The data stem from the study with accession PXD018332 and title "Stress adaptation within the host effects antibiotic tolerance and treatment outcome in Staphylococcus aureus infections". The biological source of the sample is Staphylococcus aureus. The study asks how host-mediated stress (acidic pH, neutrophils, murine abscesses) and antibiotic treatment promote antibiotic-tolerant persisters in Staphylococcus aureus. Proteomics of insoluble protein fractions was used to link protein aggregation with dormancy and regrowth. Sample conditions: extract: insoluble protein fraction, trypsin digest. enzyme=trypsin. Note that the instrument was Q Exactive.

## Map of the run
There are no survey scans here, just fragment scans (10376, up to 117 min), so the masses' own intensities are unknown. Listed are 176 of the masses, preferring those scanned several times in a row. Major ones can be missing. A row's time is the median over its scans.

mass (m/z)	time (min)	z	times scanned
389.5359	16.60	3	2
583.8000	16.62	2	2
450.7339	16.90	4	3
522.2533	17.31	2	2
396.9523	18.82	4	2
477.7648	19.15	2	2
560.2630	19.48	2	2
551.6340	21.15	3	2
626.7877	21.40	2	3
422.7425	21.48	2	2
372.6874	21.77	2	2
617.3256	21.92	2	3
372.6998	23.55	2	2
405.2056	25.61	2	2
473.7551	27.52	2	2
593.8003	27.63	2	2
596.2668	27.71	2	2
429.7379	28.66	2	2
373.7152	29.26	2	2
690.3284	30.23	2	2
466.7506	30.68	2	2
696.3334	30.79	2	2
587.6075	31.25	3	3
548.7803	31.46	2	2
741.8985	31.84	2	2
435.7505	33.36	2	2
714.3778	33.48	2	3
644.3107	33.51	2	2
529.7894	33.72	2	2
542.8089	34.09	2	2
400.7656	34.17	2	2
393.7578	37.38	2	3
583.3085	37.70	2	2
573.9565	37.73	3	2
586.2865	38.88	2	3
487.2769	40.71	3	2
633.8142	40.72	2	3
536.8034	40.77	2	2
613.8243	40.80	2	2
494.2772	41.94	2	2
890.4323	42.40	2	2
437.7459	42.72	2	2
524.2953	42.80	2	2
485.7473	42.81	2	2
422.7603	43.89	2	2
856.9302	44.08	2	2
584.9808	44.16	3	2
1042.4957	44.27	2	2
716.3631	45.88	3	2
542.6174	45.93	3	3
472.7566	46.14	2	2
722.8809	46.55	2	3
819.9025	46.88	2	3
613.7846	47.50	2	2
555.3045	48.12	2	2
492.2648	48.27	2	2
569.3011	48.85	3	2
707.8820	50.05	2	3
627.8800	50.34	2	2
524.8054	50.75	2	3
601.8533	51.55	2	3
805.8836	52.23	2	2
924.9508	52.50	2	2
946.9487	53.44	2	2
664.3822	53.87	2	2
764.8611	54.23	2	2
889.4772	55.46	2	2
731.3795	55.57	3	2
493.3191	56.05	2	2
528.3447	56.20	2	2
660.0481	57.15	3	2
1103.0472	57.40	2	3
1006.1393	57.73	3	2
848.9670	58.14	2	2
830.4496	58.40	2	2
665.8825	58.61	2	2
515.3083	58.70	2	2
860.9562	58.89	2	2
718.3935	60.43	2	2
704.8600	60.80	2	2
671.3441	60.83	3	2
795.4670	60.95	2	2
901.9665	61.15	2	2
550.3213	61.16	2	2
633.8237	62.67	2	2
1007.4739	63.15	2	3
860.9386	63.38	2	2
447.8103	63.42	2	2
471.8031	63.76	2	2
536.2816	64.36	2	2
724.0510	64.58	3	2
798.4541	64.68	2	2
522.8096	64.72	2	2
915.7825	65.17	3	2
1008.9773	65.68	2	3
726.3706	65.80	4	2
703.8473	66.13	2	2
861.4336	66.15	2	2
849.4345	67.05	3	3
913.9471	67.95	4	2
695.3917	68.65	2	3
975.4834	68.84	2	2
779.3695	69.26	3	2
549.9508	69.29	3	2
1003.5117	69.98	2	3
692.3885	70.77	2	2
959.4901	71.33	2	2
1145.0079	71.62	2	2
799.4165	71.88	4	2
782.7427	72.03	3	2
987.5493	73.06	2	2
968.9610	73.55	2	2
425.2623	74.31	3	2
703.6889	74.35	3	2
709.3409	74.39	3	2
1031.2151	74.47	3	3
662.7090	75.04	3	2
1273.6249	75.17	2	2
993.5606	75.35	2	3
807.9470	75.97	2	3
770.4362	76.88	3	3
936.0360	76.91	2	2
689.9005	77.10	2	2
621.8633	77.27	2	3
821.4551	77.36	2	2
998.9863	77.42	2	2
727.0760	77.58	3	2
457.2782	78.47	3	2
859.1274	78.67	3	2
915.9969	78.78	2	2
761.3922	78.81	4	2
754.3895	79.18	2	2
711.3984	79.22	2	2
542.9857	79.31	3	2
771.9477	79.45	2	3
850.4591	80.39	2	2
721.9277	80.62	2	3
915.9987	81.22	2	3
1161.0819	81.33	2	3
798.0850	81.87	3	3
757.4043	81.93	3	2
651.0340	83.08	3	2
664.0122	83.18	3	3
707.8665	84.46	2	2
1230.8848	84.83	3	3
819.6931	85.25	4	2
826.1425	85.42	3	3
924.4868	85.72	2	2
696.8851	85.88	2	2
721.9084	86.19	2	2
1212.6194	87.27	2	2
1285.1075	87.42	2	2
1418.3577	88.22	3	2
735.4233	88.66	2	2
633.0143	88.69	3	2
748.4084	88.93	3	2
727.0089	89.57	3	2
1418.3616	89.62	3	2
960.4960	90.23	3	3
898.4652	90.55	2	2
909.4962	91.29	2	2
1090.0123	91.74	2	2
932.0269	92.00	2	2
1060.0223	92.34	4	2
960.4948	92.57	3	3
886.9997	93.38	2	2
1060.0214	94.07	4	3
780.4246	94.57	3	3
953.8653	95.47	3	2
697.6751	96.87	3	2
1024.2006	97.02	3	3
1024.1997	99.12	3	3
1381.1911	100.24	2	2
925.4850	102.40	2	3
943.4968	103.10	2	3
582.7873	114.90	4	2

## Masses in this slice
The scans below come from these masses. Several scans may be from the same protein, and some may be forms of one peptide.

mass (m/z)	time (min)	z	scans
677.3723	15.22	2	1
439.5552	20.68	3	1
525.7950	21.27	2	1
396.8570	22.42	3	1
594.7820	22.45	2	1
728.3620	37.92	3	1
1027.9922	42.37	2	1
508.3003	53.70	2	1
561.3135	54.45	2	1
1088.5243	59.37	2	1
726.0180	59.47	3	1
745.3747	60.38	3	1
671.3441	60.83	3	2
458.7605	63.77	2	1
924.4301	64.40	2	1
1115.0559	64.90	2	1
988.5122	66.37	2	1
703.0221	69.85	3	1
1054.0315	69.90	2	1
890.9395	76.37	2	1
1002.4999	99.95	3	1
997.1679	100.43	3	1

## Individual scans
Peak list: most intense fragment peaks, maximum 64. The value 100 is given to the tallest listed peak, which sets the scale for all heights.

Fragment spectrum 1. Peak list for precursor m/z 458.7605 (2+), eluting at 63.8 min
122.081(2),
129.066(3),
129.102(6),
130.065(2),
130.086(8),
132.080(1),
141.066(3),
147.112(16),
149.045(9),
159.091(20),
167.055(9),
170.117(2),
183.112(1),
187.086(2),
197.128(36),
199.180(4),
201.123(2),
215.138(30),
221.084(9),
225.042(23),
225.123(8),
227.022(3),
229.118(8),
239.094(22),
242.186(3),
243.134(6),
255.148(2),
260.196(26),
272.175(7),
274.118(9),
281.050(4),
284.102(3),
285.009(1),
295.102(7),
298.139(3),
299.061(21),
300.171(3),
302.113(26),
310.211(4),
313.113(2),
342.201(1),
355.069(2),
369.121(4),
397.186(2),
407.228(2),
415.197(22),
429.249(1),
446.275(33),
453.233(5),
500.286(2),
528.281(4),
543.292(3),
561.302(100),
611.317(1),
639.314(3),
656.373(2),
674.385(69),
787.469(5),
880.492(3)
Call: ELIDWLK
Match probability: 99%
Protein: Putative pyridoxal phosphate-dependent acyltransferase (SAV0550, P60121)
Fragment ions:
122.081(2) none,
129.066(3) none,
129.102(6) y1-H2O,
130.065(2) none,
130.086(8) y1-NH3,
132.080(1) none,
141.066(3) none,
147.112(16) y1,
149.045(9) none,
159.091(20) immonium W,
167.055(9) none,
170.117(2) none,
183.112(1) none,
187.086(2) none,
197.128(36) none,
199.180(4) none,
201.123(2) int ID-CO,
215.138(30) a2,
221.084(9) none,
225.042(23) none,
225.123(8) b2-H2O,
227.022(3) none,
229.118(8) int ID,
239.094(22) none,
242.186(3) y2-H2O,
243.134(6) b2,
255.148(2) none,
260.196(26) y2,
272.175(7) int WL-CO,
274.118(9) int DW-CO,
281.050(4) none,
284.102(3) none,
285.009(1) none,
295.102(7) none,
298.139(3) none,
299.061(21) none,
300.171(3) int WL,
302.113(26) int DW,
310.211(4) none,
313.113(2) none,
342.201(1) int LID,
355.069(2) none,
369.121(4) none,
397.186(2) none,
407.228(2) none,
415.197(22) int IDW,
429.249(1) y3-NH3,
446.275(33) y3,
453.233(5) b4-H2O,
500.286(2) none,
528.281(4) int LIDW,
543.292(3) y4-H2O,
561.302(100) y4,
611.317(1) none,
639.314(3) b5-H2O,
656.373(2) y5-H2O,
674.385(69) y5,
787.469(5) y6,
880.492(3) none

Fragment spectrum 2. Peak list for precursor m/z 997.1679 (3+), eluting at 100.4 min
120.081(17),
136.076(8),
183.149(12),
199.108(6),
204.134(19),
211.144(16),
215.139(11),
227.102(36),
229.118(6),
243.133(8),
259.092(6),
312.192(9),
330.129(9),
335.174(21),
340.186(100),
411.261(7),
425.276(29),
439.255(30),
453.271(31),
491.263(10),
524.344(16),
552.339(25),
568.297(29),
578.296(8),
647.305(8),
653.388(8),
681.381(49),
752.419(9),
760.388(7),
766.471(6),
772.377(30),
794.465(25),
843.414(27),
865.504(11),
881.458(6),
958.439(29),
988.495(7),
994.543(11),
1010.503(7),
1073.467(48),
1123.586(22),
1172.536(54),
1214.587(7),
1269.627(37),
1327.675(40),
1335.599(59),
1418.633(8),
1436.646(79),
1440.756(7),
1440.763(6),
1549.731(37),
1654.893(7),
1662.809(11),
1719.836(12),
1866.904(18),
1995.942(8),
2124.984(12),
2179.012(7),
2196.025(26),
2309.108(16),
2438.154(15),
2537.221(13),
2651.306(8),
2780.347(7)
Call: LPEIVEIAEEFGLLTYVDDAHGSGVMGK
Match probability: 99%
Protein: Putative pyridoxal phosphate-dependent acyltransferase (SAV0550, P60121)
Fragment ions:
120.081(17) immonium F,
136.076(8) immonium Y,
183.149(12) a2,
199.108(6) int PE-CO,
204.134(19) y2,
211.144(16) b2,
215.139(11) int LT,
227.102(36) int PE,
229.118(6) int VE,
243.133(8) int EI,
259.092(6) int EE,
312.192(9) a3,
330.129(9) int AEE,
335.174(21) y3,
340.186(100) b3,
411.261(7) none,
425.276(29) a4,
439.255(30) int PEIV,
453.271(31) b4,
491.263(10) y5,
524.344(16) a5,
552.339(25) b5,
568.297(29) int PEIVE,
578.296(8) y6,
647.305(8) none,
653.388(8) a6,
681.381(49) b6,
752.419(9) none,
760.388(7) none,
766.471(6) a7,
772.377(30) y8,
794.465(25) b7,
843.414(27) y9,
865.504(11) b8,
881.458(6) none,
958.439(29) y10,
988.495(7) none,
994.543(11) b9,
1010.503(7) none,
1073.467(48) y11,
1123.586(22) b10,
1172.536(54) y12,
1214.587(7) none,
1269.627(37) b24-H2O(2+),
1327.675(40) b12,
1335.599(59) y13,
1418.633(8) y14-H2O,
1436.646(79) y14,
1440.756(7) none,
1440.763(6) b13,
1549.731(37) y15,
1654.893(7) b15,
1662.809(11) y16,
1719.836(12) y17,
1866.904(18) y18,
1995.942(8) y19,
2124.984(12) y20,
2179.012(7) y21-NH3,
2196.025(26) y21,
2309.108(16) y22,
2438.154(15) y23,
2537.221(13) y24,
2651.306(8) none,
2780.347(7) none

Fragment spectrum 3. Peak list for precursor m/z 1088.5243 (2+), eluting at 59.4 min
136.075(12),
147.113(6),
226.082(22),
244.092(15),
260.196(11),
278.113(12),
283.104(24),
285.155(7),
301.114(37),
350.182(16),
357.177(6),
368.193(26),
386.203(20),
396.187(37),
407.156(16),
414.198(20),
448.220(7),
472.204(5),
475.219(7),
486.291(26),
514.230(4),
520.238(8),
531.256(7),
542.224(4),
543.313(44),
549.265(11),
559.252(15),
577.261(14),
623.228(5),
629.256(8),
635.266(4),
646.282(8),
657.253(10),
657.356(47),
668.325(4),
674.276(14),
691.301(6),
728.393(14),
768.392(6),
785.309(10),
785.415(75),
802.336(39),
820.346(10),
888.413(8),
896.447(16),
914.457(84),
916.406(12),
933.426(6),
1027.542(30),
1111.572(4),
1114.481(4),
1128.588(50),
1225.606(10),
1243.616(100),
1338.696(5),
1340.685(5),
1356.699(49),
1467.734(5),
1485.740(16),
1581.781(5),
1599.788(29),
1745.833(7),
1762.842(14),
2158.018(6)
Call: ENGLYNEIDTIEGANGPEIK
Match probability: 99%
Protein: Putative pyridoxal phosphate-dependent acyltransferase (SAV0550, P60121)
Fragment ions:
136.075(12) immonium Y,
147.113(6) y1,
226.082(22) b2-H2O,
244.092(15) b2,
260.196(11) y2,
278.113(12) int YN,
283.104(24) b3-H2O,
285.155(7) int NGL,
301.114(37) b3,
350.182(16) none,
357.177(6) int NEI,
368.193(26) none,
386.203(20) a4,
396.187(37) b4-H2O,
407.156(16) int YNE,
414.198(20) b4,
448.220(7) int NGLY,
472.204(5) int NEID,
475.219(7) none,
486.291(26) y4,
514.230(4) none,
520.238(8) int LYNE,
531.256(7) none,
542.224(4) none,
543.313(44) y5,
549.265(11) a5,
559.252(15) b5-H2O,
577.261(14) b5,
623.228(5) none,
629.256(8) none,
635.266(4) none,
646.282(8) none,
657.253(10) none,
657.356(47) y6,
668.325(4) none,
674.276(14) b6-NH3,
691.301(6) b6,
728.393(14) y7,
768.392(6) y8-NH3,
785.309(10) none,
785.415(75) y8,
802.336(39) b7-H2O,
820.346(10) b7,
888.413(8) none,
896.447(16) y9-H2O,
914.457(84) y9,
916.406(12) b8-NH3,
933.426(6) b8,
1027.542(30) y10,
1111.572(4) none,
1114.481(4) none,
1128.588(50) y11,
1225.606(10) y12-H2O,
1243.616(100) y12,
1338.696(5) y13-H2O,
1340.685(5) none,
1356.699(49) y13,
1467.734(5) y14-H2O,
1485.740(16) y14,
1581.781(5) y15-H2O,
1599.788(29) y15,
1745.833(7) y16-NH3,
1762.842(14) y16,
2158.018(6) none

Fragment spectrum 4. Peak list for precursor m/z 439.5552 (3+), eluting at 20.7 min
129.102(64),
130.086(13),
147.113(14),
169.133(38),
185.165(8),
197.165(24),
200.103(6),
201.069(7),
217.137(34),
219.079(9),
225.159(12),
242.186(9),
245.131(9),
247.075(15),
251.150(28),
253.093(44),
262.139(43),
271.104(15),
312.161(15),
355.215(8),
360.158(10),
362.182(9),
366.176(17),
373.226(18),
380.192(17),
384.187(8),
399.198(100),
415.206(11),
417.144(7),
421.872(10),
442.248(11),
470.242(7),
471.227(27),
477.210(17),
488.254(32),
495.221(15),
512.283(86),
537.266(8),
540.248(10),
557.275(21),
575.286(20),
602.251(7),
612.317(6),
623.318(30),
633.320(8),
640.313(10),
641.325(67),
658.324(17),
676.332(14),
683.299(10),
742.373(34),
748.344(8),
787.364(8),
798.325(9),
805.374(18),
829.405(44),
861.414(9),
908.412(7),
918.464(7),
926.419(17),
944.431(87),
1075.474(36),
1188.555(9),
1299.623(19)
Call: KLMDSTELHDK
Match probability: 99%
Protein: Putative pyridoxal phosphate-dependent acyltransferase (SAV0550, P60121)
Fragment ions:
129.102(64) y1-H2O,
130.086(13) y1-NH3,
147.113(14) y1,
169.133(38) none,
185.165(8) none,
197.165(24) none,
200.103(6) y3(2+),
201.069(7) none,
217.137(34) int LM-CO,
219.079(9) int MD-CO,
225.159(12) b2-NH3,
242.186(9) b2,
245.131(9) int LM,
247.075(15) int MD,
251.150(28) int LH,
253.093(44) int HD,
262.139(43) y2,
271.104(15) none,
312.161(15) y5-H2O(2+),
355.215(8) b3-H2O,
360.158(10) int LMD,
362.182(9) int ELH-H2O,
366.176(17) int LHD,
373.226(18) b3,
380.192(17) int ELH,
384.187(8) none,
399.198(100) y3,
415.206(11) y7(2+),
417.144(7) none,
421.872(10) none,
442.248(11) none,
470.242(7) b4-H2O,
471.227(27) b4-NH3,
477.210(17) none,
488.254(32) b4,
495.221(15) int ELHD,
512.283(86) y4,
537.266(8) none,
540.248(10) none,
557.275(21) b5-H2O,
575.286(20) b5,
602.251(7) none,
612.317(6) none,
623.318(30) y5-H2O,
633.320(8) none,
640.313(10) none,
641.325(67) y5,
658.324(17) b6-H2O,
676.332(14) b6,
683.299(10) none,
742.373(34) y6,
748.344(8) none,
787.364(8) b7-H2O,
798.325(9) none,
805.374(18) b7,
829.405(44) y7,
861.414(9) none,
908.412(7) none,
918.464(7) b8,
926.419(17) y8-H2O,
944.431(87) y8,
1075.474(36) y9,
1188.555(9) y10,
1299.623(19) none

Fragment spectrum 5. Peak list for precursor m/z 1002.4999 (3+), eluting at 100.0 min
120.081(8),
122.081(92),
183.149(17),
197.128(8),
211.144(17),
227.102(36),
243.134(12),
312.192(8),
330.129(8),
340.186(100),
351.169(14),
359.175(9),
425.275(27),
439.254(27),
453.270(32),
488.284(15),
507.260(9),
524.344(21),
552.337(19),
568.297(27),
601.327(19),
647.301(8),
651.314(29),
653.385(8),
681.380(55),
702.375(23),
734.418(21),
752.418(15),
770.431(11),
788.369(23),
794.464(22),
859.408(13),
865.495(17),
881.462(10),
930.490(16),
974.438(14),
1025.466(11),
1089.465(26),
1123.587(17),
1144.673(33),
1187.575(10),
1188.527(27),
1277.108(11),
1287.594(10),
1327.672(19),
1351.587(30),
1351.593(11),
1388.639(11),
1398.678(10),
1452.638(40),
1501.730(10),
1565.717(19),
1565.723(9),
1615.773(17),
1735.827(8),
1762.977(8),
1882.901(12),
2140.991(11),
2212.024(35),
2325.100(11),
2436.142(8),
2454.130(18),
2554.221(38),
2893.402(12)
Compared with scan 2, this peptide measures about 16.00 Da heavier. The peaks in common include that scan's b3, b4, b5, b6, b7, b8, b10 and b12. Moved by the same mass: scan 2's y3 to 351.169, y5 to 507.260, y8 to 788.369, y9 to 859.408, y10 to 974.438.
Call: LPEIVEIAEEFGLLTYVDDAHGSGVM[Oxidation]GK
Match probability: 99%
Protein: Putative pyridoxal phosphate-dependent acyltransferase (SAV0550, P60121)
Fragment ions:
120.081(8) immonium F,
122.081(92) none,
183.149(17) a2,
197.128(8) none,
211.144(17) b2,
227.102(36) int PE,
243.134(12) int EI,
312.192(8) a3,
330.129(8) int AEE,
340.186(100) b3,
351.169(14) y3,
359.175(9) none,
425.275(27) a4,
439.254(27) int PEIV,
453.270(32) b4,
488.284(15) none,
507.260(9) y5,
524.344(21) a5,
552.337(19) b5,
568.297(27) int PEIVE,
601.327(19) none,
647.301(8) none,
651.314(29) y7,
653.385(8) a6,
681.380(55) b6,
702.375(23) none,
734.418(21) none,
752.418(15) none,
770.431(11) none,
788.369(23) y8,
794.464(22) b7,
859.408(13) y9,
865.495(17) b8,
881.462(10) none,
930.490(16) none,
974.438(14) y10,
1025.466(11) y11-CH4SO,
1089.465(26) y11,
1123.587(17) b10,
1144.673(33) none,
1187.575(10) none,
1188.527(27) y12,
1277.108(11) y24(2+),
1287.594(10) y13-CH4SO,
1327.672(19) b12,
1351.587(30) none,
1351.593(11) y13,
1388.639(11) y14-CH4SO,
1398.678(10) none,
1452.638(40) y14,
1501.730(10) y15-CH4SO,
1565.717(19) none,
1565.723(9) y15,
1615.773(17) none,
1735.827(8) y17,
1762.977(8) none,
1882.901(12) y18,
2140.991(11) y20,
2212.024(35) y21,
2325.100(11) y22,
2436.142(8) y23-H2O,
2454.130(18) y23,
2554.221(38) none,
2893.402(12) none

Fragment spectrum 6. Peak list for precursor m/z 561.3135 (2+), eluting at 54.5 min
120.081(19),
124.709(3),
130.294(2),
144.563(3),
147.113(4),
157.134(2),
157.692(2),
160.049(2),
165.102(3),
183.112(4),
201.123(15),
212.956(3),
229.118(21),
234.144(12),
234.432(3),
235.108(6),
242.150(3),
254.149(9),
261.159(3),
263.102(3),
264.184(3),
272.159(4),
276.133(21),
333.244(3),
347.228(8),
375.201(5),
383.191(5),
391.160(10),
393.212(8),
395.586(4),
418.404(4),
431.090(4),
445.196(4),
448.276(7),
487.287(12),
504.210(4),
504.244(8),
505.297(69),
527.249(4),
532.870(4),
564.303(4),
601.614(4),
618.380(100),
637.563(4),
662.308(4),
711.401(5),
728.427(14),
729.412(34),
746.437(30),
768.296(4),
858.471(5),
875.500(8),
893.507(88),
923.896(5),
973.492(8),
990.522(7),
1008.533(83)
Call: IDFQIGTLSK
Match probability: 99%
Protein: Putative pyridoxal phosphate-dependent acyltransferase (SAV0550, P60121)
Fragment ions:
120.081(19) immonium F,
124.709(3) none,
130.294(2) none,
144.563(3) none,
147.113(4) y1,
157.134(2) none,
157.692(2) none,
160.049(2) none,
165.102(3) none,
183.112(4) none,
201.123(15) a2,
212.956(3) none,
229.118(21) b2,
234.144(12) y2,
234.432(3) none,
235.108(6) int DF-CO,
242.150(3) int QI,
254.149(9) int IGT-H2O,
261.159(3) none,
263.102(3) int DF,
264.184(3) none,
272.159(4) int IGT,
276.133(21) int FQ,
333.244(3) none,
347.228(8) y3,
375.201(5) none,
383.191(5) none,
391.160(10) int DFQ,
393.212(8) none,
395.586(4) none,
418.404(4) none,
431.090(4) none,
445.196(4) none,
448.276(7) y4,
487.287(12) y5-H2O,
504.210(4) none,
504.244(8) b4,
505.297(69) y5,
527.249(4) none,
532.870(4) none,
564.303(4) none,
601.614(4) none,
618.380(100) y6,
637.563(4) none,
662.308(4) none,
711.401(5) none,
728.427(14) y7-H2O,
729.412(34) y7-NH3,
746.437(30) y7,
768.296(4) none,
858.471(5) none,
875.500(8) y8-H2O,
893.507(88) y8,
923.896(5) none,
973.492(8) none,
990.522(7) y9-H2O,
1008.533(83) y9

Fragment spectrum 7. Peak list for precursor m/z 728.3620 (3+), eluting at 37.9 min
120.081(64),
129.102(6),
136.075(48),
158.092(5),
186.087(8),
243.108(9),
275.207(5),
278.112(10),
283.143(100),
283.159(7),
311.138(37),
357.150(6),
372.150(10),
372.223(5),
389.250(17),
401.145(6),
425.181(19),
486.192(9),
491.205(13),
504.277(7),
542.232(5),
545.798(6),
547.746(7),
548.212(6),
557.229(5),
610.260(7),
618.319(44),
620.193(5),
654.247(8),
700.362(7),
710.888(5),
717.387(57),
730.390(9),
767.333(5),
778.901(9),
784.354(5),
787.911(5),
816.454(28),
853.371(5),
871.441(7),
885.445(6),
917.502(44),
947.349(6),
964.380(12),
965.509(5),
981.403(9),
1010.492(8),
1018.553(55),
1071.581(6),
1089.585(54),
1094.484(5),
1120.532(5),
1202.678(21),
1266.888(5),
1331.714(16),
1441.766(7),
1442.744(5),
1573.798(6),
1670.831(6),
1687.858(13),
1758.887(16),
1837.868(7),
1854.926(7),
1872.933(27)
Call: FYNANNQELATTVVNDNKK
Match probability: 99%
Protein: Iron-regulated surface determinant protein A (isdA, Q99UX4)
Fragment ions:
120.081(64) immonium F,
129.102(6) y1-H2O,
136.075(48) immonium Y,
158.092(5) int NA-CO,
186.087(8) int NA,
243.108(9) int NQ,
275.207(5) y2,
278.112(10) int YN,
283.143(100) a2,
283.159(7) none,
311.138(37) b2,
357.150(6) int NNQ,
372.150(10) int NQE,
372.223(5) y3-NH3,
389.250(17) y3,
401.145(6) none,
425.181(19) b3,
486.192(9) int NNQE,
491.205(13) none,
504.277(7) y4,
542.232(5) none,
545.798(6) none,
547.746(7) none,
548.212(6) none,
557.229(5) none,
610.260(7) b5,
618.319(44) y5,
620.193(5) none,
654.247(8) none,
700.362(7) y6-NH3,
710.888(5) none,
717.387(57) y6,
730.390(9) y13(2+),
767.333(5) none,
778.901(9) y14-NH3(2+),
784.354(5) none,
787.911(5) none,
816.454(28) y7,
853.371(5) none,
871.441(7) y16-NH3(2+),
885.445(6) none,
917.502(44) y8,
947.349(6) none,
964.380(12) b8-NH3,
965.509(5) none,
981.403(9) b8,
1010.492(8) none,
1018.553(55) y9,
1071.581(6) y10-H2O,
1089.585(54) y10,
1094.484(5) b9,
1120.532(5) none,
1202.678(21) y11,
1266.888(5) none,
1331.714(16) y12,
1441.766(7) y13-H2O,
1442.744(5) y13-NH3,
1573.798(6) none,
1670.831(6) y15-NH3,
1687.858(13) y15,
1758.887(16) y16,
1837.868(7) none,
1854.926(7) y17-H2O,
1872.933(27) y17

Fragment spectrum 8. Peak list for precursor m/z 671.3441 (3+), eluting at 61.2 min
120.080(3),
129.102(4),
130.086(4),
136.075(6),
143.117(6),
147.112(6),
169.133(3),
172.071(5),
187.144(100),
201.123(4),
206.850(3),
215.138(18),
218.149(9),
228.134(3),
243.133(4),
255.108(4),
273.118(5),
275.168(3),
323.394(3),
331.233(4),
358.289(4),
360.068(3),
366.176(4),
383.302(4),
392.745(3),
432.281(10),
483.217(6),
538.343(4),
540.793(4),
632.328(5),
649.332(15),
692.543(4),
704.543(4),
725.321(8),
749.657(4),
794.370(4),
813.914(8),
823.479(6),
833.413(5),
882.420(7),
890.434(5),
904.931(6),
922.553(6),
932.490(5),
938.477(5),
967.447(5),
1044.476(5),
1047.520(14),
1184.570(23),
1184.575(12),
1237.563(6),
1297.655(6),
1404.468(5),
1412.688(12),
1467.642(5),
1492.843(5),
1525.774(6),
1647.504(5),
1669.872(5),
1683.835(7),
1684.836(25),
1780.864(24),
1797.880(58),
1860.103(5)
Call: TINGTLDLHDELEETLAK
Match probability: 99%
Protein: Putative pyridoxal phosphate-dependent acyltransferase (SAV0550, P60121)
Fragment ions:
120.080(3) none,
129.102(4) y1-H2O,
130.086(4) y1-NH3,
136.075(6) none,
143.117(6) none,
147.112(6) y1,
169.133(3) none,
172.071(5) int NG,
187.144(100) a2,
201.123(4) y2-NH3,
206.850(3) none,
215.138(18) b2,
218.149(9) y2,
228.134(3) int IN,
243.133(4) int EL,
255.108(4) int NGT-H2O,
273.118(5) int NGT,
275.168(3) none,
323.394(3) none,
331.233(4) y3,
358.289(4) none,
360.068(3) none,
366.176(4) int DLH,
383.302(4) none,
392.745(3) none,
432.281(10) y4,
483.217(6) none,
538.343(4) none,
540.793(4) none,
632.328(5) none,
649.332(15) y11(2+),
692.543(4) none,
704.543(4) none,
725.321(8) none,
749.657(4) none,
794.370(4) none,
813.914(8) y14(2+),
823.479(6) none,
833.413(5) y15-H2O(2+),
882.420(7) none,
890.434(5) y16-H2O(2+),
904.931(6) none,
922.553(6) none,
932.490(5) y8,
938.477(5) none,
967.447(5) none,
1044.476(5) none,
1047.520(14) y9,
1184.570(23) none,
1184.575(12) y10,
1237.563(6) none,
1297.655(6) y11,
1404.468(5) none,
1412.688(12) y12,
1467.642(5) none,
1492.843(5) none,
1525.774(6) y13,
1647.504(5) none,
1669.872(5) none,
1683.835(7) y15,
1684.836(25) none,
1780.864(24) y16-NH3,
1797.880(58) y16,
1860.103(5) none

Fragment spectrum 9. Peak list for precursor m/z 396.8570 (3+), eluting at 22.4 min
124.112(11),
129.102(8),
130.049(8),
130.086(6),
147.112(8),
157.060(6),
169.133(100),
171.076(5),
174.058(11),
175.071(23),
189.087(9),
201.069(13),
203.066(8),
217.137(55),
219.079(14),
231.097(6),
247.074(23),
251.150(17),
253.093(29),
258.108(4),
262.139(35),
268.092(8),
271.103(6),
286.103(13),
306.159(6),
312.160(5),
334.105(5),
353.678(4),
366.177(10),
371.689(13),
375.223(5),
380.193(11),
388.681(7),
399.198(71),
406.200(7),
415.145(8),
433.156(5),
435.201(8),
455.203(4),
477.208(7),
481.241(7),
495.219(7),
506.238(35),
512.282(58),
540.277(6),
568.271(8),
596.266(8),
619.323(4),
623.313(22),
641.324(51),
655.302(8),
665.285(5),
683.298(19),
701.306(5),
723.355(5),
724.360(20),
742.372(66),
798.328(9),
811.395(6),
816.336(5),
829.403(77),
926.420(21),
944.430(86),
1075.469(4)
Against scan 4, the neutral mass is about 128.09 Da lighter. The peaks in common include that scan's y2, y3, y4, y5, y6, y7, y8 and y9.
Call: LMDSTELHDK
Match probability: 99%
Protein: Putative pyridoxal phosphate-dependent acyltransferase (SAV0550, P60121)
Fragment ions:
124.112(11) none,
129.102(8) y1-H2O,
130.049(8) none,
130.086(6) y1-NH3,
147.112(8) y1,
157.060(6) none,
169.133(100) none,
171.076(5) int ST-H2O,
174.058(11) none,
175.071(23) int DS-CO,
189.087(9) int ST,
201.069(13) none,
203.066(8) int DS,
217.137(55) a2,
219.079(14) int MD-CO,
231.097(6) int TE,
247.074(23) int MD,
251.150(17) int LH,
253.093(29) int HD,
258.108(4) none,
262.139(35) y2,
268.092(8) none,
271.103(6) none,
286.103(13) none,
306.159(6) none,
312.160(5) y5-H2O(2+),
334.105(5) int MDS,
353.678(4) none,
366.177(10) int LHD,
371.689(13) y6(2+),
375.223(5) none,
380.193(11) int ELH,
388.681(7) none,
399.198(71) y3,
406.200(7) y7-H2O(2+),
415.145(8) none,
433.156(5) int DSTE,
435.201(8) none,
455.203(4) none,
477.208(7) none,
481.241(7) int TELH,
495.219(7) int ELHD,
506.238(35) none,
512.282(58) y4,
540.277(6) none,
568.271(8) none,
596.266(8) none,
619.323(4) none,
623.313(22) y5-H2O,
641.324(51) y5,
655.302(8) none,
665.285(5) none,
683.298(19) none,
701.306(5) none,
723.355(5) none,
724.360(20) y6-H2O,
742.372(66) y6,
798.328(9) none,
811.395(6) y7-H2O,
816.336(5) none,
829.403(77) y7,
926.420(21) y8-H2O,
944.430(86) y8,
1075.469(4) y9

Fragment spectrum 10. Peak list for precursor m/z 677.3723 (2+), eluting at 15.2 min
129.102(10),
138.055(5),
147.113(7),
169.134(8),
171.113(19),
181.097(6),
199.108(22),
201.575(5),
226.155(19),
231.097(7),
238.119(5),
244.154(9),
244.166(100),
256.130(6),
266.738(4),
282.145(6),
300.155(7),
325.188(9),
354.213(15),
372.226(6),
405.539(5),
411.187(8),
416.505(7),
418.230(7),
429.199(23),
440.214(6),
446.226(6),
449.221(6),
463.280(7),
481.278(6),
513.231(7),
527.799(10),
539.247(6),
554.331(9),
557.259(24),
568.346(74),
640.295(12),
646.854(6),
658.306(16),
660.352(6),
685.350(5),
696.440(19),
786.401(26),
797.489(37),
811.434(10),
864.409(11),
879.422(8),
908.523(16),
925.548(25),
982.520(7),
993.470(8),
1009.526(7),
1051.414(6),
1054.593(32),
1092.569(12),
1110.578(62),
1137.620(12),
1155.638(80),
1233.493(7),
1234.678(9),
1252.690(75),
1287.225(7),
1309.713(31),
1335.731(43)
Call: TPTEQTKPVQPK
Match probability: 99%
Protein: Iron-regulated surface determinant protein A (isdA, Q99UX4)
Fragment ions:
129.102(10) y1-H2O,
138.055(5) none,
147.113(7) y1,
169.134(8) none,
171.113(19) a2,
181.097(6) b2-H2O,
199.108(22) b2,
201.575(5) none,
226.155(19) y2-H2O,
231.097(7) int TE,
238.119(5) none,
244.154(9) none,
244.166(100) y2,
256.130(6) none,
266.738(4) none,
282.145(6) b3-H2O,
300.155(7) b3,
325.188(9) int PVQ,
354.213(15) y3-H2O,
372.226(6) y3,
405.539(5) none,
411.187(8) b4-H2O,
416.505(7) none,
418.230(7) none,
429.199(23) b4,
440.214(6) none,
446.226(6) none,
449.221(6) none,
463.280(7) y8(2+),
481.278(6) none,
513.231(7) none,
527.799(10) y9(2+),
539.247(6) b5-H2O,
554.331(9) none,
557.259(24) b5,
568.346(74) y5,
640.295(12) b6-H2O,
646.854(6) none,
658.306(16) b6,
660.352(6) none,
685.350(5) int PTEQTK,
696.440(19) y6,
786.401(26) b7,
797.489(37) y7,
811.434(10) none,
864.409(11) none,
879.422(8) none,
908.523(16) y8-NH3,
925.548(25) y8,
982.520(7) b9,
993.470(8) none,
1009.526(7) none,
1051.414(6) none,
1054.593(32) y9,
1092.569(12) b10-H2O,
1110.578(62) b10,
1137.620(12) y10-H2O,
1155.638(80) y10,
1233.493(7) none,
1234.678(9) y11-H2O,
1252.690(75) y11,
1287.225(7) none,
1309.713(31) none,
1335.731(43) none

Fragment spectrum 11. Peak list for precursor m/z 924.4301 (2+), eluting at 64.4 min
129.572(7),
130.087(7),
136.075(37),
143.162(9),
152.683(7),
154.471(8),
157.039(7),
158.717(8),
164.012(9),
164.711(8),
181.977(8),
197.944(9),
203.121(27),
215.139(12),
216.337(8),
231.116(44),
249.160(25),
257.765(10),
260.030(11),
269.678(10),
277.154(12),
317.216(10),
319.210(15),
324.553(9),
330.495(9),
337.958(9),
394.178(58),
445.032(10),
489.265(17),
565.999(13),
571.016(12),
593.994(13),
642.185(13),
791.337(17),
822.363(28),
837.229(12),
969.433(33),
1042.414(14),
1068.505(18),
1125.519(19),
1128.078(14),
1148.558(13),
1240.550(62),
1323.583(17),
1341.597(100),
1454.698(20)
Call: VMYITDGVFSMDGDVAK
Match probability: 99%
Protein: Putative pyridoxal phosphate-dependent acyltransferase (SAV0550, P60121)
Fragment ions:
129.572(7) none,
130.087(7) y1-NH3,
136.075(37) immonium Y,
143.162(9) none,
152.683(7) none,
154.471(8) none,
157.039(7) none,
158.717(8) none,
164.012(9) none,
164.711(8) none,
181.977(8) none,
197.944(9) none,
203.121(27) a2,
215.139(12) int IT,
216.337(8) none,
231.116(44) b2,
249.160(25) int YI-CO,
257.765(10) none,
260.030(11) none,
269.678(10) none,
277.154(12) int YI,
317.216(10) y3,
319.210(15) none,
324.553(9) none,
330.495(9) none,
337.958(9) none,
394.178(58) b3,
445.032(10) none,
489.265(17) y5,
565.999(13) none,
571.016(12) none,
593.994(13) none,
642.185(13) none,
791.337(17) none,
822.363(28) y8,
837.229(12) none,
969.433(33) y9,
1042.414(14) none,
1068.505(18) y10,
1125.519(19) y11,
1128.078(14) none,
1148.558(13) none,
1240.550(62) y12,
1323.583(17) y13-H2O,
1341.597(100) y13,
1454.698(20) none

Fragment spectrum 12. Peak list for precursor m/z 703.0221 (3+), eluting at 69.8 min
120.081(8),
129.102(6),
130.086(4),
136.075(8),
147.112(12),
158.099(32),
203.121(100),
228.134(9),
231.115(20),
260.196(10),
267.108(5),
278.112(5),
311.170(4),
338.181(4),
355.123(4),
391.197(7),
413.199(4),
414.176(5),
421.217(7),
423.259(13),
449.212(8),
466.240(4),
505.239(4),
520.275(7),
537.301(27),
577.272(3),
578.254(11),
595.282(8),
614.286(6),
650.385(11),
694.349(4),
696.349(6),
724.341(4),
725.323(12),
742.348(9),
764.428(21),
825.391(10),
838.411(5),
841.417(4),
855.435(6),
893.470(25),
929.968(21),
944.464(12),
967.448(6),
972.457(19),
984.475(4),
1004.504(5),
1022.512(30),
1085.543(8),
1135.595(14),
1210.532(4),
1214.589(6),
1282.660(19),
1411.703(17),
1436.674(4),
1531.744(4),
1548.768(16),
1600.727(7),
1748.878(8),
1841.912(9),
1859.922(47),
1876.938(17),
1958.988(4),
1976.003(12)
Call: MVQSLHEFLEENINYLK
Match probability: 99%
Protein: Putative pyridoxal phosphate-dependent acyltransferase (SAV0550, P60121)
Fragment ions:
120.081(8) immonium F,
129.102(6) y1-H2O,
130.086(4) y1-NH3,
136.075(8) immonium Y,
147.112(12) y1,
158.099(32) none,
203.121(100) a2,
228.134(9) int VQ,
231.115(20) b2,
260.196(10) y2,
267.108(5) int HE,
278.112(5) int NY,
311.170(4) none,
338.181(4) int SLH,
355.123(4) none,
391.197(7) int INY,
413.199(4) b7(2+),
414.176(5) int HEF,
421.217(7) none,
423.259(13) y3,
449.212(8) none,
466.240(4) int QSLH,
505.239(4) int NINY,
520.275(7) y4-NH3,
537.301(27) y4,
577.272(3) none,
578.254(11) none,
595.282(8) none,
614.286(6) none,
650.385(11) y5,
694.349(4) none,
696.349(6) b6,
724.341(4) none,
725.323(12) none,
742.348(9) none,
764.428(21) y6,
825.391(10) b7,
838.411(5) none,
841.417(4) none,
855.435(6) none,
893.470(25) y7,
929.968(21) y15-H2O(2+),
944.464(12) a8,
967.448(6) none,
972.457(19) b8,
984.475(4) none,
1004.504(5) y8-H2O,
1022.512(30) y8,
1085.543(8) b9,
1135.595(14) y9,
1210.532(4) none,
1214.589(6) b10,
1282.660(19) y10,
1411.703(17) y11,
1436.674(4) none,
1531.744(4) y12-NH3,
1548.768(16) y12,
1600.727(7) none,
1748.878(8) y14,
1841.912(9) none,
1859.922(47) y15-NH3,
1876.938(17) y15,
1958.988(4) y16-NH3,
1976.003(12) y16

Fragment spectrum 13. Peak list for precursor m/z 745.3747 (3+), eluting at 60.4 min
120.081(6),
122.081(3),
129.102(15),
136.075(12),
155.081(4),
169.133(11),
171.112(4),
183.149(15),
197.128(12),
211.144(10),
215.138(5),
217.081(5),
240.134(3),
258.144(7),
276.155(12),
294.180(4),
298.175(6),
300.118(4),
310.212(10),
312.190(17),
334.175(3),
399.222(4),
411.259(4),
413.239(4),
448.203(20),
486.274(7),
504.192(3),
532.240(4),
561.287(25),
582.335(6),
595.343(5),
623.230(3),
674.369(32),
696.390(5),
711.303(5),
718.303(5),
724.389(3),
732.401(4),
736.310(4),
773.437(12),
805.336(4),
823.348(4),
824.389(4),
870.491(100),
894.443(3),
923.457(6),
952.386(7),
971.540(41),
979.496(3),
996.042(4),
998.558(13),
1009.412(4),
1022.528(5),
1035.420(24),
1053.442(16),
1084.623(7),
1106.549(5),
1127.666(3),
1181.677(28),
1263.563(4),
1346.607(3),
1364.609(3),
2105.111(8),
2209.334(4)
Call: LGYDTGESETPITPVIIGDEK
Match probability: 99%
Protein: Putative pyridoxal phosphate-dependent acyltransferase (SAV0550, P60121)
Fragment ions:
120.081(6) none,
122.081(3) none,
129.102(15) y1-H2O,
136.075(12) immonium Y,
155.081(4) none,
169.133(11) int PV-CO,
171.112(4) b2,
183.149(15) int PI-CO,
197.128(12) int PV,
211.144(10) int PI,
215.138(5) int IT,
217.081(5) int DT,
240.134(3) none,
258.144(7) y2-H2O,
276.155(12) y2,
294.180(4) int TPI-H2O,
298.175(6) int TPV,
300.118(4) none,
310.212(10) int PVI,
312.190(17) int TPI,
334.175(3) b3,
399.222(4) int IIGD,
411.259(4) int ITPV,
413.239(4) int TPIT,
448.203(20) y4,
486.274(7) y9(2+),
504.192(3) none,
532.240(4) b5-H2O,
561.287(25) y5,
582.335(6) y11-H2O(2+),
595.343(5) int PVIIGD,
623.230(3) none,
674.369(32) y6,
696.390(5) none,
711.303(5) none,
718.303(5) b7-H2O,
724.389(3) none,
732.401(4) none,
736.310(4) b7,
773.437(12) y7,
805.336(4) b8-H2O,
823.348(4) b8,
824.389(4) none,
870.491(100) y8,
894.443(3) none,
923.457(6) none,
952.386(7) b9,
971.540(41) y9,
979.496(3) none,
996.042(4) none,
998.558(13) none,
1009.412(4) none,
1022.528(5) none,
1035.420(24) b10-H2O,
1053.442(16) b10,
1084.623(7) y10,
1106.549(5) none,
1127.666(3) none,
1181.677(28) y11,
1263.563(4) b12,
1346.607(3) b13-H2O,
1364.609(3) b13,
2105.111(8) none,
2209.334(4) none

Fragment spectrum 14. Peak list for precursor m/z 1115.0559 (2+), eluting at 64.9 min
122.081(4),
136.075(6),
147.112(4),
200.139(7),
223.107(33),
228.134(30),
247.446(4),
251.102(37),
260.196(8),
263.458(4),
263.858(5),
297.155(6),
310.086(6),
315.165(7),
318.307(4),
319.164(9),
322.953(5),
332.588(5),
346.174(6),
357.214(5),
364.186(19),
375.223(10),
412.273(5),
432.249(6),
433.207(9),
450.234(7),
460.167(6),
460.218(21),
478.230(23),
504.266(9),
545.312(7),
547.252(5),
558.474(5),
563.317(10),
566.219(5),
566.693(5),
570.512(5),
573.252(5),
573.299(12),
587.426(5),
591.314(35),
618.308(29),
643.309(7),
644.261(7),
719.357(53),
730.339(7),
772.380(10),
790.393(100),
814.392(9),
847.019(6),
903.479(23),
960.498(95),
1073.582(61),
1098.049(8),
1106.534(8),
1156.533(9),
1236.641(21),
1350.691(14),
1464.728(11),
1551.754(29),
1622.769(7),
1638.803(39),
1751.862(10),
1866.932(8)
Call: SYINLSSNNYLGLATNEDLK
Match probability: 99%
Protein: Putative pyridoxal phosphate-dependent acyltransferase (SAV0550, P60121)
Fragment ions:
122.081(4) none,
136.075(6) immonium Y,
147.112(4) y1,
200.139(7) int IN-CO,
223.107(33) a2,
228.134(30) int IN,
247.446(4) none,
251.102(37) b2,
260.196(8) y2,
263.458(4) none,
263.858(5) none,
297.155(6) int NLS-H2O,
310.086(6) none,
315.165(7) int NLS,
318.307(4) none,
319.164(9) none,
322.953(5) none,
332.588(5) none,
346.174(6) b3-H2O,
357.214(5) y3-H2O,
364.186(19) b3,
375.223(10) y3,
412.273(5) none,
432.249(6) none,
433.207(9) none,
450.234(7) a4,
460.167(6) int TNED,
460.218(21) b4-H2O,
478.230(23) b4,
504.266(9) y4,
545.312(7) none,
547.252(5) none,
558.474(5) none,
563.317(10) a5,
566.219(5) none,
566.693(5) none,
570.512(5) none,
573.252(5) none,
573.299(12) b5-H2O,
587.426(5) none,
591.314(35) b5,
618.308(29) y5,
643.309(7) none,
644.261(7) none,
719.357(53) y6,
730.339(7) none,
772.380(10) y7-H2O,
790.393(100) y7,
814.392(9) none,
847.019(6) none,
903.479(23) y8,
960.498(95) y9,
1073.582(61) y10,
1098.049(8) none,
1106.534(8) precursor-NH3(2+),
1156.533(9) b10,
1236.641(21) y11,
1350.691(14) y12,
1464.728(11) y13,
1551.754(29) y14,
1622.769(7) none,
1638.803(39) y15,
1751.862(10) y16,
1866.932(8) none

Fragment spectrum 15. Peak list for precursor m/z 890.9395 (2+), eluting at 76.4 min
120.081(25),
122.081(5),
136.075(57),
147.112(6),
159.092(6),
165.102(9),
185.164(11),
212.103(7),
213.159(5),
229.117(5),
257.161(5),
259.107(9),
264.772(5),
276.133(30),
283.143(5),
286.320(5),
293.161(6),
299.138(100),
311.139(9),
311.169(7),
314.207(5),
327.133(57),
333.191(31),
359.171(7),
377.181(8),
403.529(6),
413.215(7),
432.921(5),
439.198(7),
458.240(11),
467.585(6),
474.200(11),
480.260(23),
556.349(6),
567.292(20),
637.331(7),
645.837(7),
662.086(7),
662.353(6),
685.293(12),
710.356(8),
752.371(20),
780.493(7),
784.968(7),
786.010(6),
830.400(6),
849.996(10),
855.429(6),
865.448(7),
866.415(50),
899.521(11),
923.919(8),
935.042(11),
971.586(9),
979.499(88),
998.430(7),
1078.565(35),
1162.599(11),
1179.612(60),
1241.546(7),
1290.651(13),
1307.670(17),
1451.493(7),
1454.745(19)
Call: YYFQTVLNNASFWK
Match probability: 99%
Protein: Iron-regulated surface determinant protein A (isdA, Q99UX4)
Fragment ions:
120.081(25) immonium F,
122.081(5) none,
136.075(57) immonium Y,
147.112(6) y1,
159.092(6) immonium W,
165.102(9) none,
185.164(11) int VL-CO,
212.103(7) none,
213.159(5) int VL,
229.117(5) none,
257.161(5) none,
259.107(9) none,
264.772(5) none,
276.133(30) int FQ,
283.143(5) int YF-CO,
286.320(5) none,
293.161(6) none,
299.138(100) a2,
311.139(9) int YF,
311.169(7) none,
314.207(5) int TVL,
327.133(57) b2,
333.191(31) y2,
359.171(7) int FQT-H2O,
377.181(8) int FQT,
403.529(6) none,
413.215(7) int LNNA,
432.921(5) none,
439.198(7) int YFQ,
458.240(11) none,
467.585(6) none,
474.200(11) b3,
480.260(23) y3,
556.349(6) none,
567.292(20) y4,
637.331(7) none,
645.837(7) none,
662.086(7) none,
662.353(6) none,
685.293(12) b5-H2O,
710.356(8) none,
752.371(20) y6,
780.493(7) none,
784.968(7) none,
786.010(6) none,
830.400(6) none,
849.996(10) none,
855.429(6) none,
865.448(7) none,
866.415(50) y7,
899.521(11) none,
923.919(8) none,
935.042(11) none,
971.586(9) none,
979.499(88) y8,
998.430(7) none,
1078.565(35) y9,
1162.599(11) none,
1179.612(60) y10,
1241.546(7) none,
1290.651(13) y11-NH3,
1307.670(17) y11,
1451.493(7) none,
1454.745(19) y12

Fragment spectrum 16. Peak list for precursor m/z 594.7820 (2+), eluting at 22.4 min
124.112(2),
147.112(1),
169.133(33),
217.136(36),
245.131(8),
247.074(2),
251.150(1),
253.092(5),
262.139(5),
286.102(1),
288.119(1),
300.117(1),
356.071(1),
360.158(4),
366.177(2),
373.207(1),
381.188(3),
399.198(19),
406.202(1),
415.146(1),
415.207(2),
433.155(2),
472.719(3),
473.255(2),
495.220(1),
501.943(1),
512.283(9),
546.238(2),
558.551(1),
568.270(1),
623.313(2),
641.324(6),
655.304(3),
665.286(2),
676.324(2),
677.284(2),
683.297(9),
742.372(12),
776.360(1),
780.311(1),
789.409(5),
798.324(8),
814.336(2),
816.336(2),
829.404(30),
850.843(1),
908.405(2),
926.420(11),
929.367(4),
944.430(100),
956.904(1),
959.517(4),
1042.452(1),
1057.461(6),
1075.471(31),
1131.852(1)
The same neutral mass as scan 9, at another charge and at about the same time. Shared peaks include scan 9's y2, y3, y4, y5, y6, y7, y8 and y9.
Call: LMDSTELHDK
Match probability: 99%
Protein: Putative pyridoxal phosphate-dependent acyltransferase (SAV0550, P60121)
Fragment ions:
124.112(2) none,
147.112(1) y1,
169.133(33) none,
217.136(36) a2,
245.131(8) b2,
247.074(2) int MD,
251.150(1) int LH,
253.092(5) int HD,
262.139(5) y2,
286.102(1) none,
288.119(1) none,
300.117(1) none,
356.071(1) none,
360.158(4) b3,
366.177(2) int LHD,
373.207(1) none,
381.188(3) y3-H2O,
399.198(19) y3,
406.202(1) y7-H2O(2+),
415.146(1) none,
415.207(2) y7(2+),
433.155(2) int DSTE,
472.719(3) y8(2+),
473.255(2) none,
495.220(1) int ELHD,
501.943(1) none,
512.283(9) y4,
546.238(2) none,
558.551(1) none,
568.270(1) none,
623.313(2) y5-H2O,
641.324(6) y5,
655.304(3) none,
665.286(2) none,
676.324(2) none,
677.284(2) b6,
683.297(9) none,
742.372(12) y6,
776.360(1) none,
780.311(1) none,
789.409(5) none,
798.324(8) none,
814.336(2) none,
816.336(2) none,
829.404(30) y7,
850.843(1) none,
908.405(2) none,
926.420(11) y8-H2O,
929.367(4) none,
944.430(100) y8,
956.904(1) none,
959.517(4) none,
1042.452(1) b9,
1057.461(6) y9-H2O,
1075.471(31) y9,
1131.852(1) none

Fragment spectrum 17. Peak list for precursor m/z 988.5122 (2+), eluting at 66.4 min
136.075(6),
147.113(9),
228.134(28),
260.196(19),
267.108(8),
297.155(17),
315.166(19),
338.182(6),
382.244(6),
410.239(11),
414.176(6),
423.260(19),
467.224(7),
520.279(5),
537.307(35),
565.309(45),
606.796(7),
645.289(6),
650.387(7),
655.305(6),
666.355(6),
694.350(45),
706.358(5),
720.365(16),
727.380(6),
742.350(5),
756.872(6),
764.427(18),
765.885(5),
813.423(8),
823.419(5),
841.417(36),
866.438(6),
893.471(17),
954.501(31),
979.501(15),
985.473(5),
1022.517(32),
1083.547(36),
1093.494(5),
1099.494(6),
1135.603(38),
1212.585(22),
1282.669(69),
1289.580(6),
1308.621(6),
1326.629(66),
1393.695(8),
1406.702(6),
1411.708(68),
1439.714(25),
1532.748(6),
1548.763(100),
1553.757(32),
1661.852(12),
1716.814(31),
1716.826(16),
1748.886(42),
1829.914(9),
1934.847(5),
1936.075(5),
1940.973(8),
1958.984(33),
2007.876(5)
Compared with scan 12, this peptide measures about 131.03 Da lighter. Recurring here: that scan's y6, y7, y8, y9, y10, y11, y12 and y14. Moved by the same mass: that scan's b6 to 565.309 (b5 here), b7 to 694.350 (b6 here), b8 to 841.417 (b7 here), b9 to 954.501 (b8 here), b10 to 1083.547 (b9 here).
Call: VQSLHEFLEENINYLK
Match probability: 99%
Protein: Putative pyridoxal phosphate-dependent acyltransferase (SAV0550, P60121)
Fragment ions:
136.075(6) immonium Y,
147.113(9) y1,
228.134(28) b2,
260.196(19) y2,
267.108(8) int HE,
297.155(17) b3-H2O,
315.166(19) b3,
338.182(6) int SLH,
382.244(6) none,
410.239(11) b4-H2O,
414.176(6) int HEF,
423.260(19) y3,
467.224(7) int SLHE,
520.279(5) y4-NH3,
537.307(35) y4,
565.309(45) b5,
606.796(7) b10(2+),
645.289(6) none,
650.387(7) y5,
655.305(6) b11-NH3(2+),
666.355(6) a6,
694.350(45) b6,
706.358(5) y11(2+),
720.365(16) b12(2+),
727.380(6) none,
742.350(5) none,
756.872(6) none,
764.427(18) y6,
765.885(5) y12-H2O(2+),
813.423(8) a7,
823.419(5) none,
841.417(36) b7,
866.438(6) y14-NH3(2+),
893.471(17) y7,
954.501(31) b8,
979.501(15) precursor-H2O(2+),
985.473(5) none,
1022.517(32) y8,
1083.547(36) b9,
1093.494(5) none,
1099.494(6) none,
1135.603(38) y9,
1212.585(22) b10,
1282.669(69) y10,
1289.580(6) none,
1308.621(6) b11-H2O,
1326.629(66) b11,
1393.695(8) y11-H2O,
1406.702(6) none,
1411.708(68) y11,
1439.714(25) b12,
1532.748(6) none,
1548.763(100) y12,
1553.757(32) b13,
1661.852(12) y13,
1716.814(31) none,
1716.826(16) b14,
1748.886(42) y14,
1829.914(9) b15,
1934.847(5) none,
1936.075(5) none,
1940.973(8) none,
1958.984(33) none,
2007.876(5) none

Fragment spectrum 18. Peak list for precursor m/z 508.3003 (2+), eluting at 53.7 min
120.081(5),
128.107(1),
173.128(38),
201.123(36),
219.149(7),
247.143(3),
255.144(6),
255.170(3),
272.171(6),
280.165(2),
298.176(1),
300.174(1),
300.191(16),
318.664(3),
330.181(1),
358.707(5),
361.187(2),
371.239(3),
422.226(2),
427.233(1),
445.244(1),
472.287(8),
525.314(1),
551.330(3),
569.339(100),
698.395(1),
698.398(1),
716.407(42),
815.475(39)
Call: SIVFPTVPR
Match probability: 99%
Protein: Putative pyridoxal phosphate-dependent acyltransferase (SAV0550, P60121)
Fragment ions:
120.081(5) immonium F,
128.107(1) none,
173.128(38) a2,
201.123(36) b2,
219.149(7) int VF-CO,
247.143(3) int VF,
255.144(6) y2-NH3,
255.170(3) none,
272.171(6) y2,
280.165(2) int PTV-H2O,
298.176(1) int PTV,
300.174(1) none,
300.191(16) b3,
318.664(3) none,
330.181(1) none,
358.707(5) y6(2+),
361.187(2) none,
371.239(3) y3,
422.226(2) none,
427.233(1) none,
445.244(1) int VFPT,
472.287(8) y4,
525.314(1) none,
551.330(3) y5-H2O,
569.339(100) y5,
698.395(1) none,
698.398(1) y6-H2O,
716.407(42) y6,
815.475(39) y7

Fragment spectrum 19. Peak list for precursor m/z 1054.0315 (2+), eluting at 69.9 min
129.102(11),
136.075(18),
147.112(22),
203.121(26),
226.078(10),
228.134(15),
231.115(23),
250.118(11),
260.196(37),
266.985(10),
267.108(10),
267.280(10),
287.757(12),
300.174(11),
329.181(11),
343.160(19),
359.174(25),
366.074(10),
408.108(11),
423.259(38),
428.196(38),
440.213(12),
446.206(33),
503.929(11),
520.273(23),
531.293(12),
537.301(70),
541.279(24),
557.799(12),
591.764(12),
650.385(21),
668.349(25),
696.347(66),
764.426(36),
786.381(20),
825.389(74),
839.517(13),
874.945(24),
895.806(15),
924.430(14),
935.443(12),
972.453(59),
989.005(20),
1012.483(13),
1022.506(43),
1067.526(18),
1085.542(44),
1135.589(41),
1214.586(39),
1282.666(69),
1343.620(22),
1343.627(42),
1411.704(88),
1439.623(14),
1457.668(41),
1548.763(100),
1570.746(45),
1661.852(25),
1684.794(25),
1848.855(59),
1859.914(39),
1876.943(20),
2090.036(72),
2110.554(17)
The same neutral mass as scan 12, at another charge and at about the same time. The peaks in common include scan 12's y5, y6, y8, y9, y10, y11, y12 and y15.
Call: MVQSLHEFLEENINYLK
Match probability: 99%
Protein: Putative pyridoxal phosphate-dependent acyltransferase (SAV0550, P60121)
Fragment ions:
129.102(11) y1-H2O,
136.075(18) immonium Y,
147.112(22) y1,
203.121(26) a2,
226.078(10) none,
228.134(15) int VQ,
231.115(23) b2,
250.118(11) none,
260.196(37) y2,
266.985(10) none,
267.108(10) int HE,
267.280(10) none,
287.757(12) none,
300.174(11) none,
329.181(11) int QSL,
343.160(19) none,
359.174(25) b3,
366.074(10) none,
408.108(11) none,
423.259(38) y3,
428.196(38) b4-H2O,
440.213(12) none,
446.206(33) b4,
503.929(11) none,
520.273(23) y4-NH3,
531.293(12) none,
537.301(70) y4,
541.279(24) b5-H2O,
557.799(12) none,
591.764(12) none,
650.385(21) y5,
668.349(25) a6,
696.347(66) b6,
764.426(36) y6,
786.381(20) none,
825.389(74) b7,
839.517(13) none,
874.945(24) y14(2+),
895.806(15) none,
924.430(14) b15(2+),
935.443(12) none,
972.453(59) b8,
989.005(20) none,
1012.483(13) none,
1022.506(43) y8,
1067.526(18) b9-H2O,
1085.542(44) b9,
1135.589(41) y9,
1214.586(39) b10,
1282.666(69) y10,
1343.620(22) none,
1343.627(42) b11,
1411.704(88) y11,
1439.623(14) none,
1457.668(41) b12,
1548.763(100) y12,
1570.746(45) b13,
1661.852(25) y13,
1684.794(25) b14,
1848.855(59) none,
1859.914(39) y15-NH3,
1876.943(20) y15,
2090.036(72) none,
2110.554(17) none

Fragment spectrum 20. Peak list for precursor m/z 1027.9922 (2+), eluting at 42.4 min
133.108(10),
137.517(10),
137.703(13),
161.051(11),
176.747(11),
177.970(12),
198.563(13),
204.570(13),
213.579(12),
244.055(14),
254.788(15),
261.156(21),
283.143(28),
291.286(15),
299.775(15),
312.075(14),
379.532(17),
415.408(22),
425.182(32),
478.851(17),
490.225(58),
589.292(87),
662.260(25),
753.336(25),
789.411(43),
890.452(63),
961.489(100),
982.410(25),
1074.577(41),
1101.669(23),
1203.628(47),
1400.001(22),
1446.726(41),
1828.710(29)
Compared with scan 7, this peptide measures about 128.09 Da lighter. The peaks in common include that scan's b3. Moved by the same mass: that scan's y3 to 261.156 (y2 here), y5 to 490.225 (y4 here), y6 to 589.292 (y5 here), y8 to 789.411 (y7 here), y9 to 890.452 (y8 here).
Call: FYNANNQELATTVVNDNK
Match probability: 99%
Protein: Iron-regulated surface determinant protein A (isdA, Q99UX4)
Fragment ions:
133.108(10) none,
137.517(10) none,
137.703(13) none,
161.051(11) none,
176.747(11) none,
177.970(12) none,
198.563(13) none,
204.570(13) none,
213.579(12) none,
244.055(14) none,
254.788(15) none,
261.156(21) y2,
283.143(28) a2,
291.286(15) none,
299.775(15) none,
312.075(14) none,
379.532(17) none,
415.408(22) none,
425.182(32) b3,
478.851(17) none,
490.225(58) y4,
589.292(87) y5,
662.260(25) none,
753.336(25) none,
789.411(43) y7,
890.452(63) y8,
961.489(100) y9,
982.410(25) none,
1074.577(41) y10,
1101.669(23) none,
1203.628(47) y11,
1400.001(22) none,
1446.726(41) none,
1828.710(29) none

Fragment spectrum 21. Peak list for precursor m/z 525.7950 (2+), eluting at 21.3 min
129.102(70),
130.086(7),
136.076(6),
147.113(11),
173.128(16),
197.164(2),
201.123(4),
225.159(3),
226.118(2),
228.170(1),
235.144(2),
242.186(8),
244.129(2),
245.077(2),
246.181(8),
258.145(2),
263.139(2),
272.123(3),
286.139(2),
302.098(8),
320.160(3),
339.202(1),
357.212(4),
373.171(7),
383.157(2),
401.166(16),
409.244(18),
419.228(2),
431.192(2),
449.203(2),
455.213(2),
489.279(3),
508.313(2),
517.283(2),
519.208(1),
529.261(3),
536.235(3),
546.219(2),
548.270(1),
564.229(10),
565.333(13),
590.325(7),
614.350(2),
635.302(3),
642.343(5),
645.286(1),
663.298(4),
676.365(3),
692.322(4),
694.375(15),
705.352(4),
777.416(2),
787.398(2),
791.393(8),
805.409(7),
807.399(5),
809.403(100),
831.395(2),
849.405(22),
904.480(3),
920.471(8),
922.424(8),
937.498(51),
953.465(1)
Call: LKDEGVYVK
Match probability: 99%
Protein: Putative pyridoxal phosphate-dependent acyltransferase (SAV0550, P60121)
Fragment ions:
129.102(70) y1-H2O,
130.086(7) y1-NH3,
136.076(6) immonium Y,
147.113(11) y1,
173.128(16) none,
197.164(2) none,
201.123(4) none,
225.159(3) b2-NH3,
226.118(2) none,
228.170(1) y2-H2O,
235.144(2) none,
242.186(8) b2,
244.129(2) int KD,
245.077(2) int DE,
246.181(8) y2,
258.145(2) none,
263.139(2) b5-H2O(2+),
272.123(3) none,
286.139(2) int EGV,
302.098(8) int DEG,
320.160(3) int GVY,
339.202(1) b3-H2O,
357.212(4) b3,
373.171(7) int KDE,
383.157(2) none,
401.166(16) int DEGV,
409.244(18) y3,
419.228(2) int GVYV,
431.192(2) none,
449.203(2) int EGVY,
455.213(2) none,
489.279(3) none,
508.313(2) y4,
517.283(2) precursor-NH3(2+),
519.208(1) none,
529.261(3) none,
536.235(3) none,
546.219(2) none,
548.270(1) none,
564.229(10) none,
565.333(13) y5,
590.325(7) none,
614.350(2) a6,
635.302(3) none,
642.343(5) b6,
645.286(1) none,
663.298(4) none,
676.365(3) y6-H2O,
692.322(4) none,
694.375(15) y6,
705.352(4) none,
777.416(2) a7,
787.398(2) b7-H2O,
791.393(8) y7-H2O,
805.409(7) b7,
807.399(5) none,
809.403(100) y7,
831.395(2) none,
849.405(22) none,
904.480(3) b8,
920.471(8) y8-NH3,
922.424(8) none,
937.498(51) y8,
953.465(1) none

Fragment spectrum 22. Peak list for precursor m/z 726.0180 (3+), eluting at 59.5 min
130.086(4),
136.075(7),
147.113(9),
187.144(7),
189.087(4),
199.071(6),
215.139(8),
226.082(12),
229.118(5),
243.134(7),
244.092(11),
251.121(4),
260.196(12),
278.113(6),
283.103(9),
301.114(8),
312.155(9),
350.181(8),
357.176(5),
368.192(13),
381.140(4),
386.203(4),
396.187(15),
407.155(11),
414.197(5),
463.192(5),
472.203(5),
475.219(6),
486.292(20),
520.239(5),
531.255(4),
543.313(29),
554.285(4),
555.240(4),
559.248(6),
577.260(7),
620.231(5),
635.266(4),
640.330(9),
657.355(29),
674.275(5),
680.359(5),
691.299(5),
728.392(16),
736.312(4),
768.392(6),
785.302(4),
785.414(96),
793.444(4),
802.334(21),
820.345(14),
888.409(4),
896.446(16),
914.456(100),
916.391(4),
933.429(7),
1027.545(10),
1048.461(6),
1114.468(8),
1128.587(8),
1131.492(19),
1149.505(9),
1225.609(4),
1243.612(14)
The same neutral mass as scan 3, in a different charge state and at about the same time. Shared peaks include scan 3's y5, y6, y7, y8, y9, y10, y11 and y12.
Call: ENGLYNEIDTIEGANGPEIK
Match probability: 99%
Protein: Putative pyridoxal phosphate-dependent acyltransferase (SAV0550, P60121)
Fragment ions:
130.086(4) y1-NH3,
136.075(7) immonium Y,
147.113(9) y1,
187.144(7) int TI-CO,
189.087(4) none,
199.071(6) none,
215.139(8) int TI,
226.082(12) b2-H2O,
229.118(5) int ID,
243.134(7) int EI,
244.092(11) b2,
251.121(4) none,
260.196(12) y2,
278.113(6) int YN,
283.103(9) b3-H2O,
301.114(8) b3,
312.155(9) none,
350.181(8) none,
357.176(5) int NEI,
368.192(13) none,
381.140(4) none,
386.203(4) a4,
396.187(15) b4-H2O,
407.155(11) int YNE,
414.197(5) b4,
463.192(5) none,
472.203(5) int NEID,
475.219(6) none,
486.292(20) y4,
520.239(5) int LYNE,
531.255(4) none,
543.313(29) y5,
554.285(4) none,
555.240(4) none,
559.248(6) b5-H2O,
577.260(7) b5,
620.231(5) none,
635.266(4) none,
640.330(9) y6-NH3,
657.355(29) y6,
674.275(5) b6-NH3,
680.359(5) none,
691.299(5) b6,
728.392(16) y7,
736.312(4) none,
768.392(6) y8-NH3,
785.302(4) none,
785.414(96) y8,
793.444(4) none,
802.334(21) b7-H2O,
820.345(14) b7,
888.409(4) none,
896.446(16) y9-H2O,
914.456(100) y9,
916.391(4) none,
933.429(7) b8,
1027.545(10) y10,
1048.461(6) b9,
1114.468(8) none,
1128.587(8) y11,
1131.492(19) b10-H2O,
1149.505(9) b10,
1225.609(4) y12-H2O,
1243.612(14) y12

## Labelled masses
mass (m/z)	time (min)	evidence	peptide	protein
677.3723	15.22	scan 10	TPTEQTKPVQPK	isdA
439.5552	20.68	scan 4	KLMDSTELHDK	SAV0550
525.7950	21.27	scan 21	LKDEGVYVK	SAV0550
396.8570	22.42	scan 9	LMDSTELHDK	SAV0550
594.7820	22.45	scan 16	LMDSTELHDK	SAV0550
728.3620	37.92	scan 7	FYNANNQELATTVVNDNKK	isdA
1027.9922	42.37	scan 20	FYNANNQELATTVVNDNK	isdA
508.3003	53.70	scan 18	SIVFPTVPR	SAV0550
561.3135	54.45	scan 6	IDFQIGTLSK	SAV0550
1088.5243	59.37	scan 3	ENGLYNEIDTIEGANGPEIK	SAV0550
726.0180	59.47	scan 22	ENGLYNEIDTIEGANGPEIK	SAV0550
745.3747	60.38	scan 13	LGYDTGESETPITPVIIGDEK	SAV0550
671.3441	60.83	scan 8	TINGTLDLHDELEETLAK	SAV0550
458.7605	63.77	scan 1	ELIDWLK	SAV0550
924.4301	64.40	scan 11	VMYITDGVFSMDGDVAK	SAV0550
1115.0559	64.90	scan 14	SYINLSSNNYLGLATNEDLK	SAV0550
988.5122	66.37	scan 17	VQSLHEFLEENINYLK	SAV0550
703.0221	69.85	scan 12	MVQSLHEFLEENINYLK	SAV0550
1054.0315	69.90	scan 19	MVQSLHEFLEENINYLK	SAV0550
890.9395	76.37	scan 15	YYFQTVLNNASFWK	isdA
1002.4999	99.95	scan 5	LPEIVEIAEEFGLLTYVDDAHGSGVM[Oxidation]GK	SAV0550
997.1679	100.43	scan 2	LPEIVEIAEEFGLLTYVDDAHGSGVMGK	SAV0550

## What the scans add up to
- Scans 1, 2, 3, 4, 5, 6, 8, 9, 11, 12, 13, 14, 16, 17, 18, 19, 21 and 22: 14 peptides of Putative pyridoxal phosphate-dependent acyltransferase (SAV0550, P60121). These scans cover residues 1-37, 42-61, 80-97, 176-220, 234-243, 257-263, 289-299, 314-334 and 343-360 of its 395 residues.
- Scans 7, 10, 15 and 20: 4 peptides of Iron-regulated surface determinant protein A (isdA, Q99UX4). These scans cover residues 101-114, 118-136 and 204-215 of its 350 residues.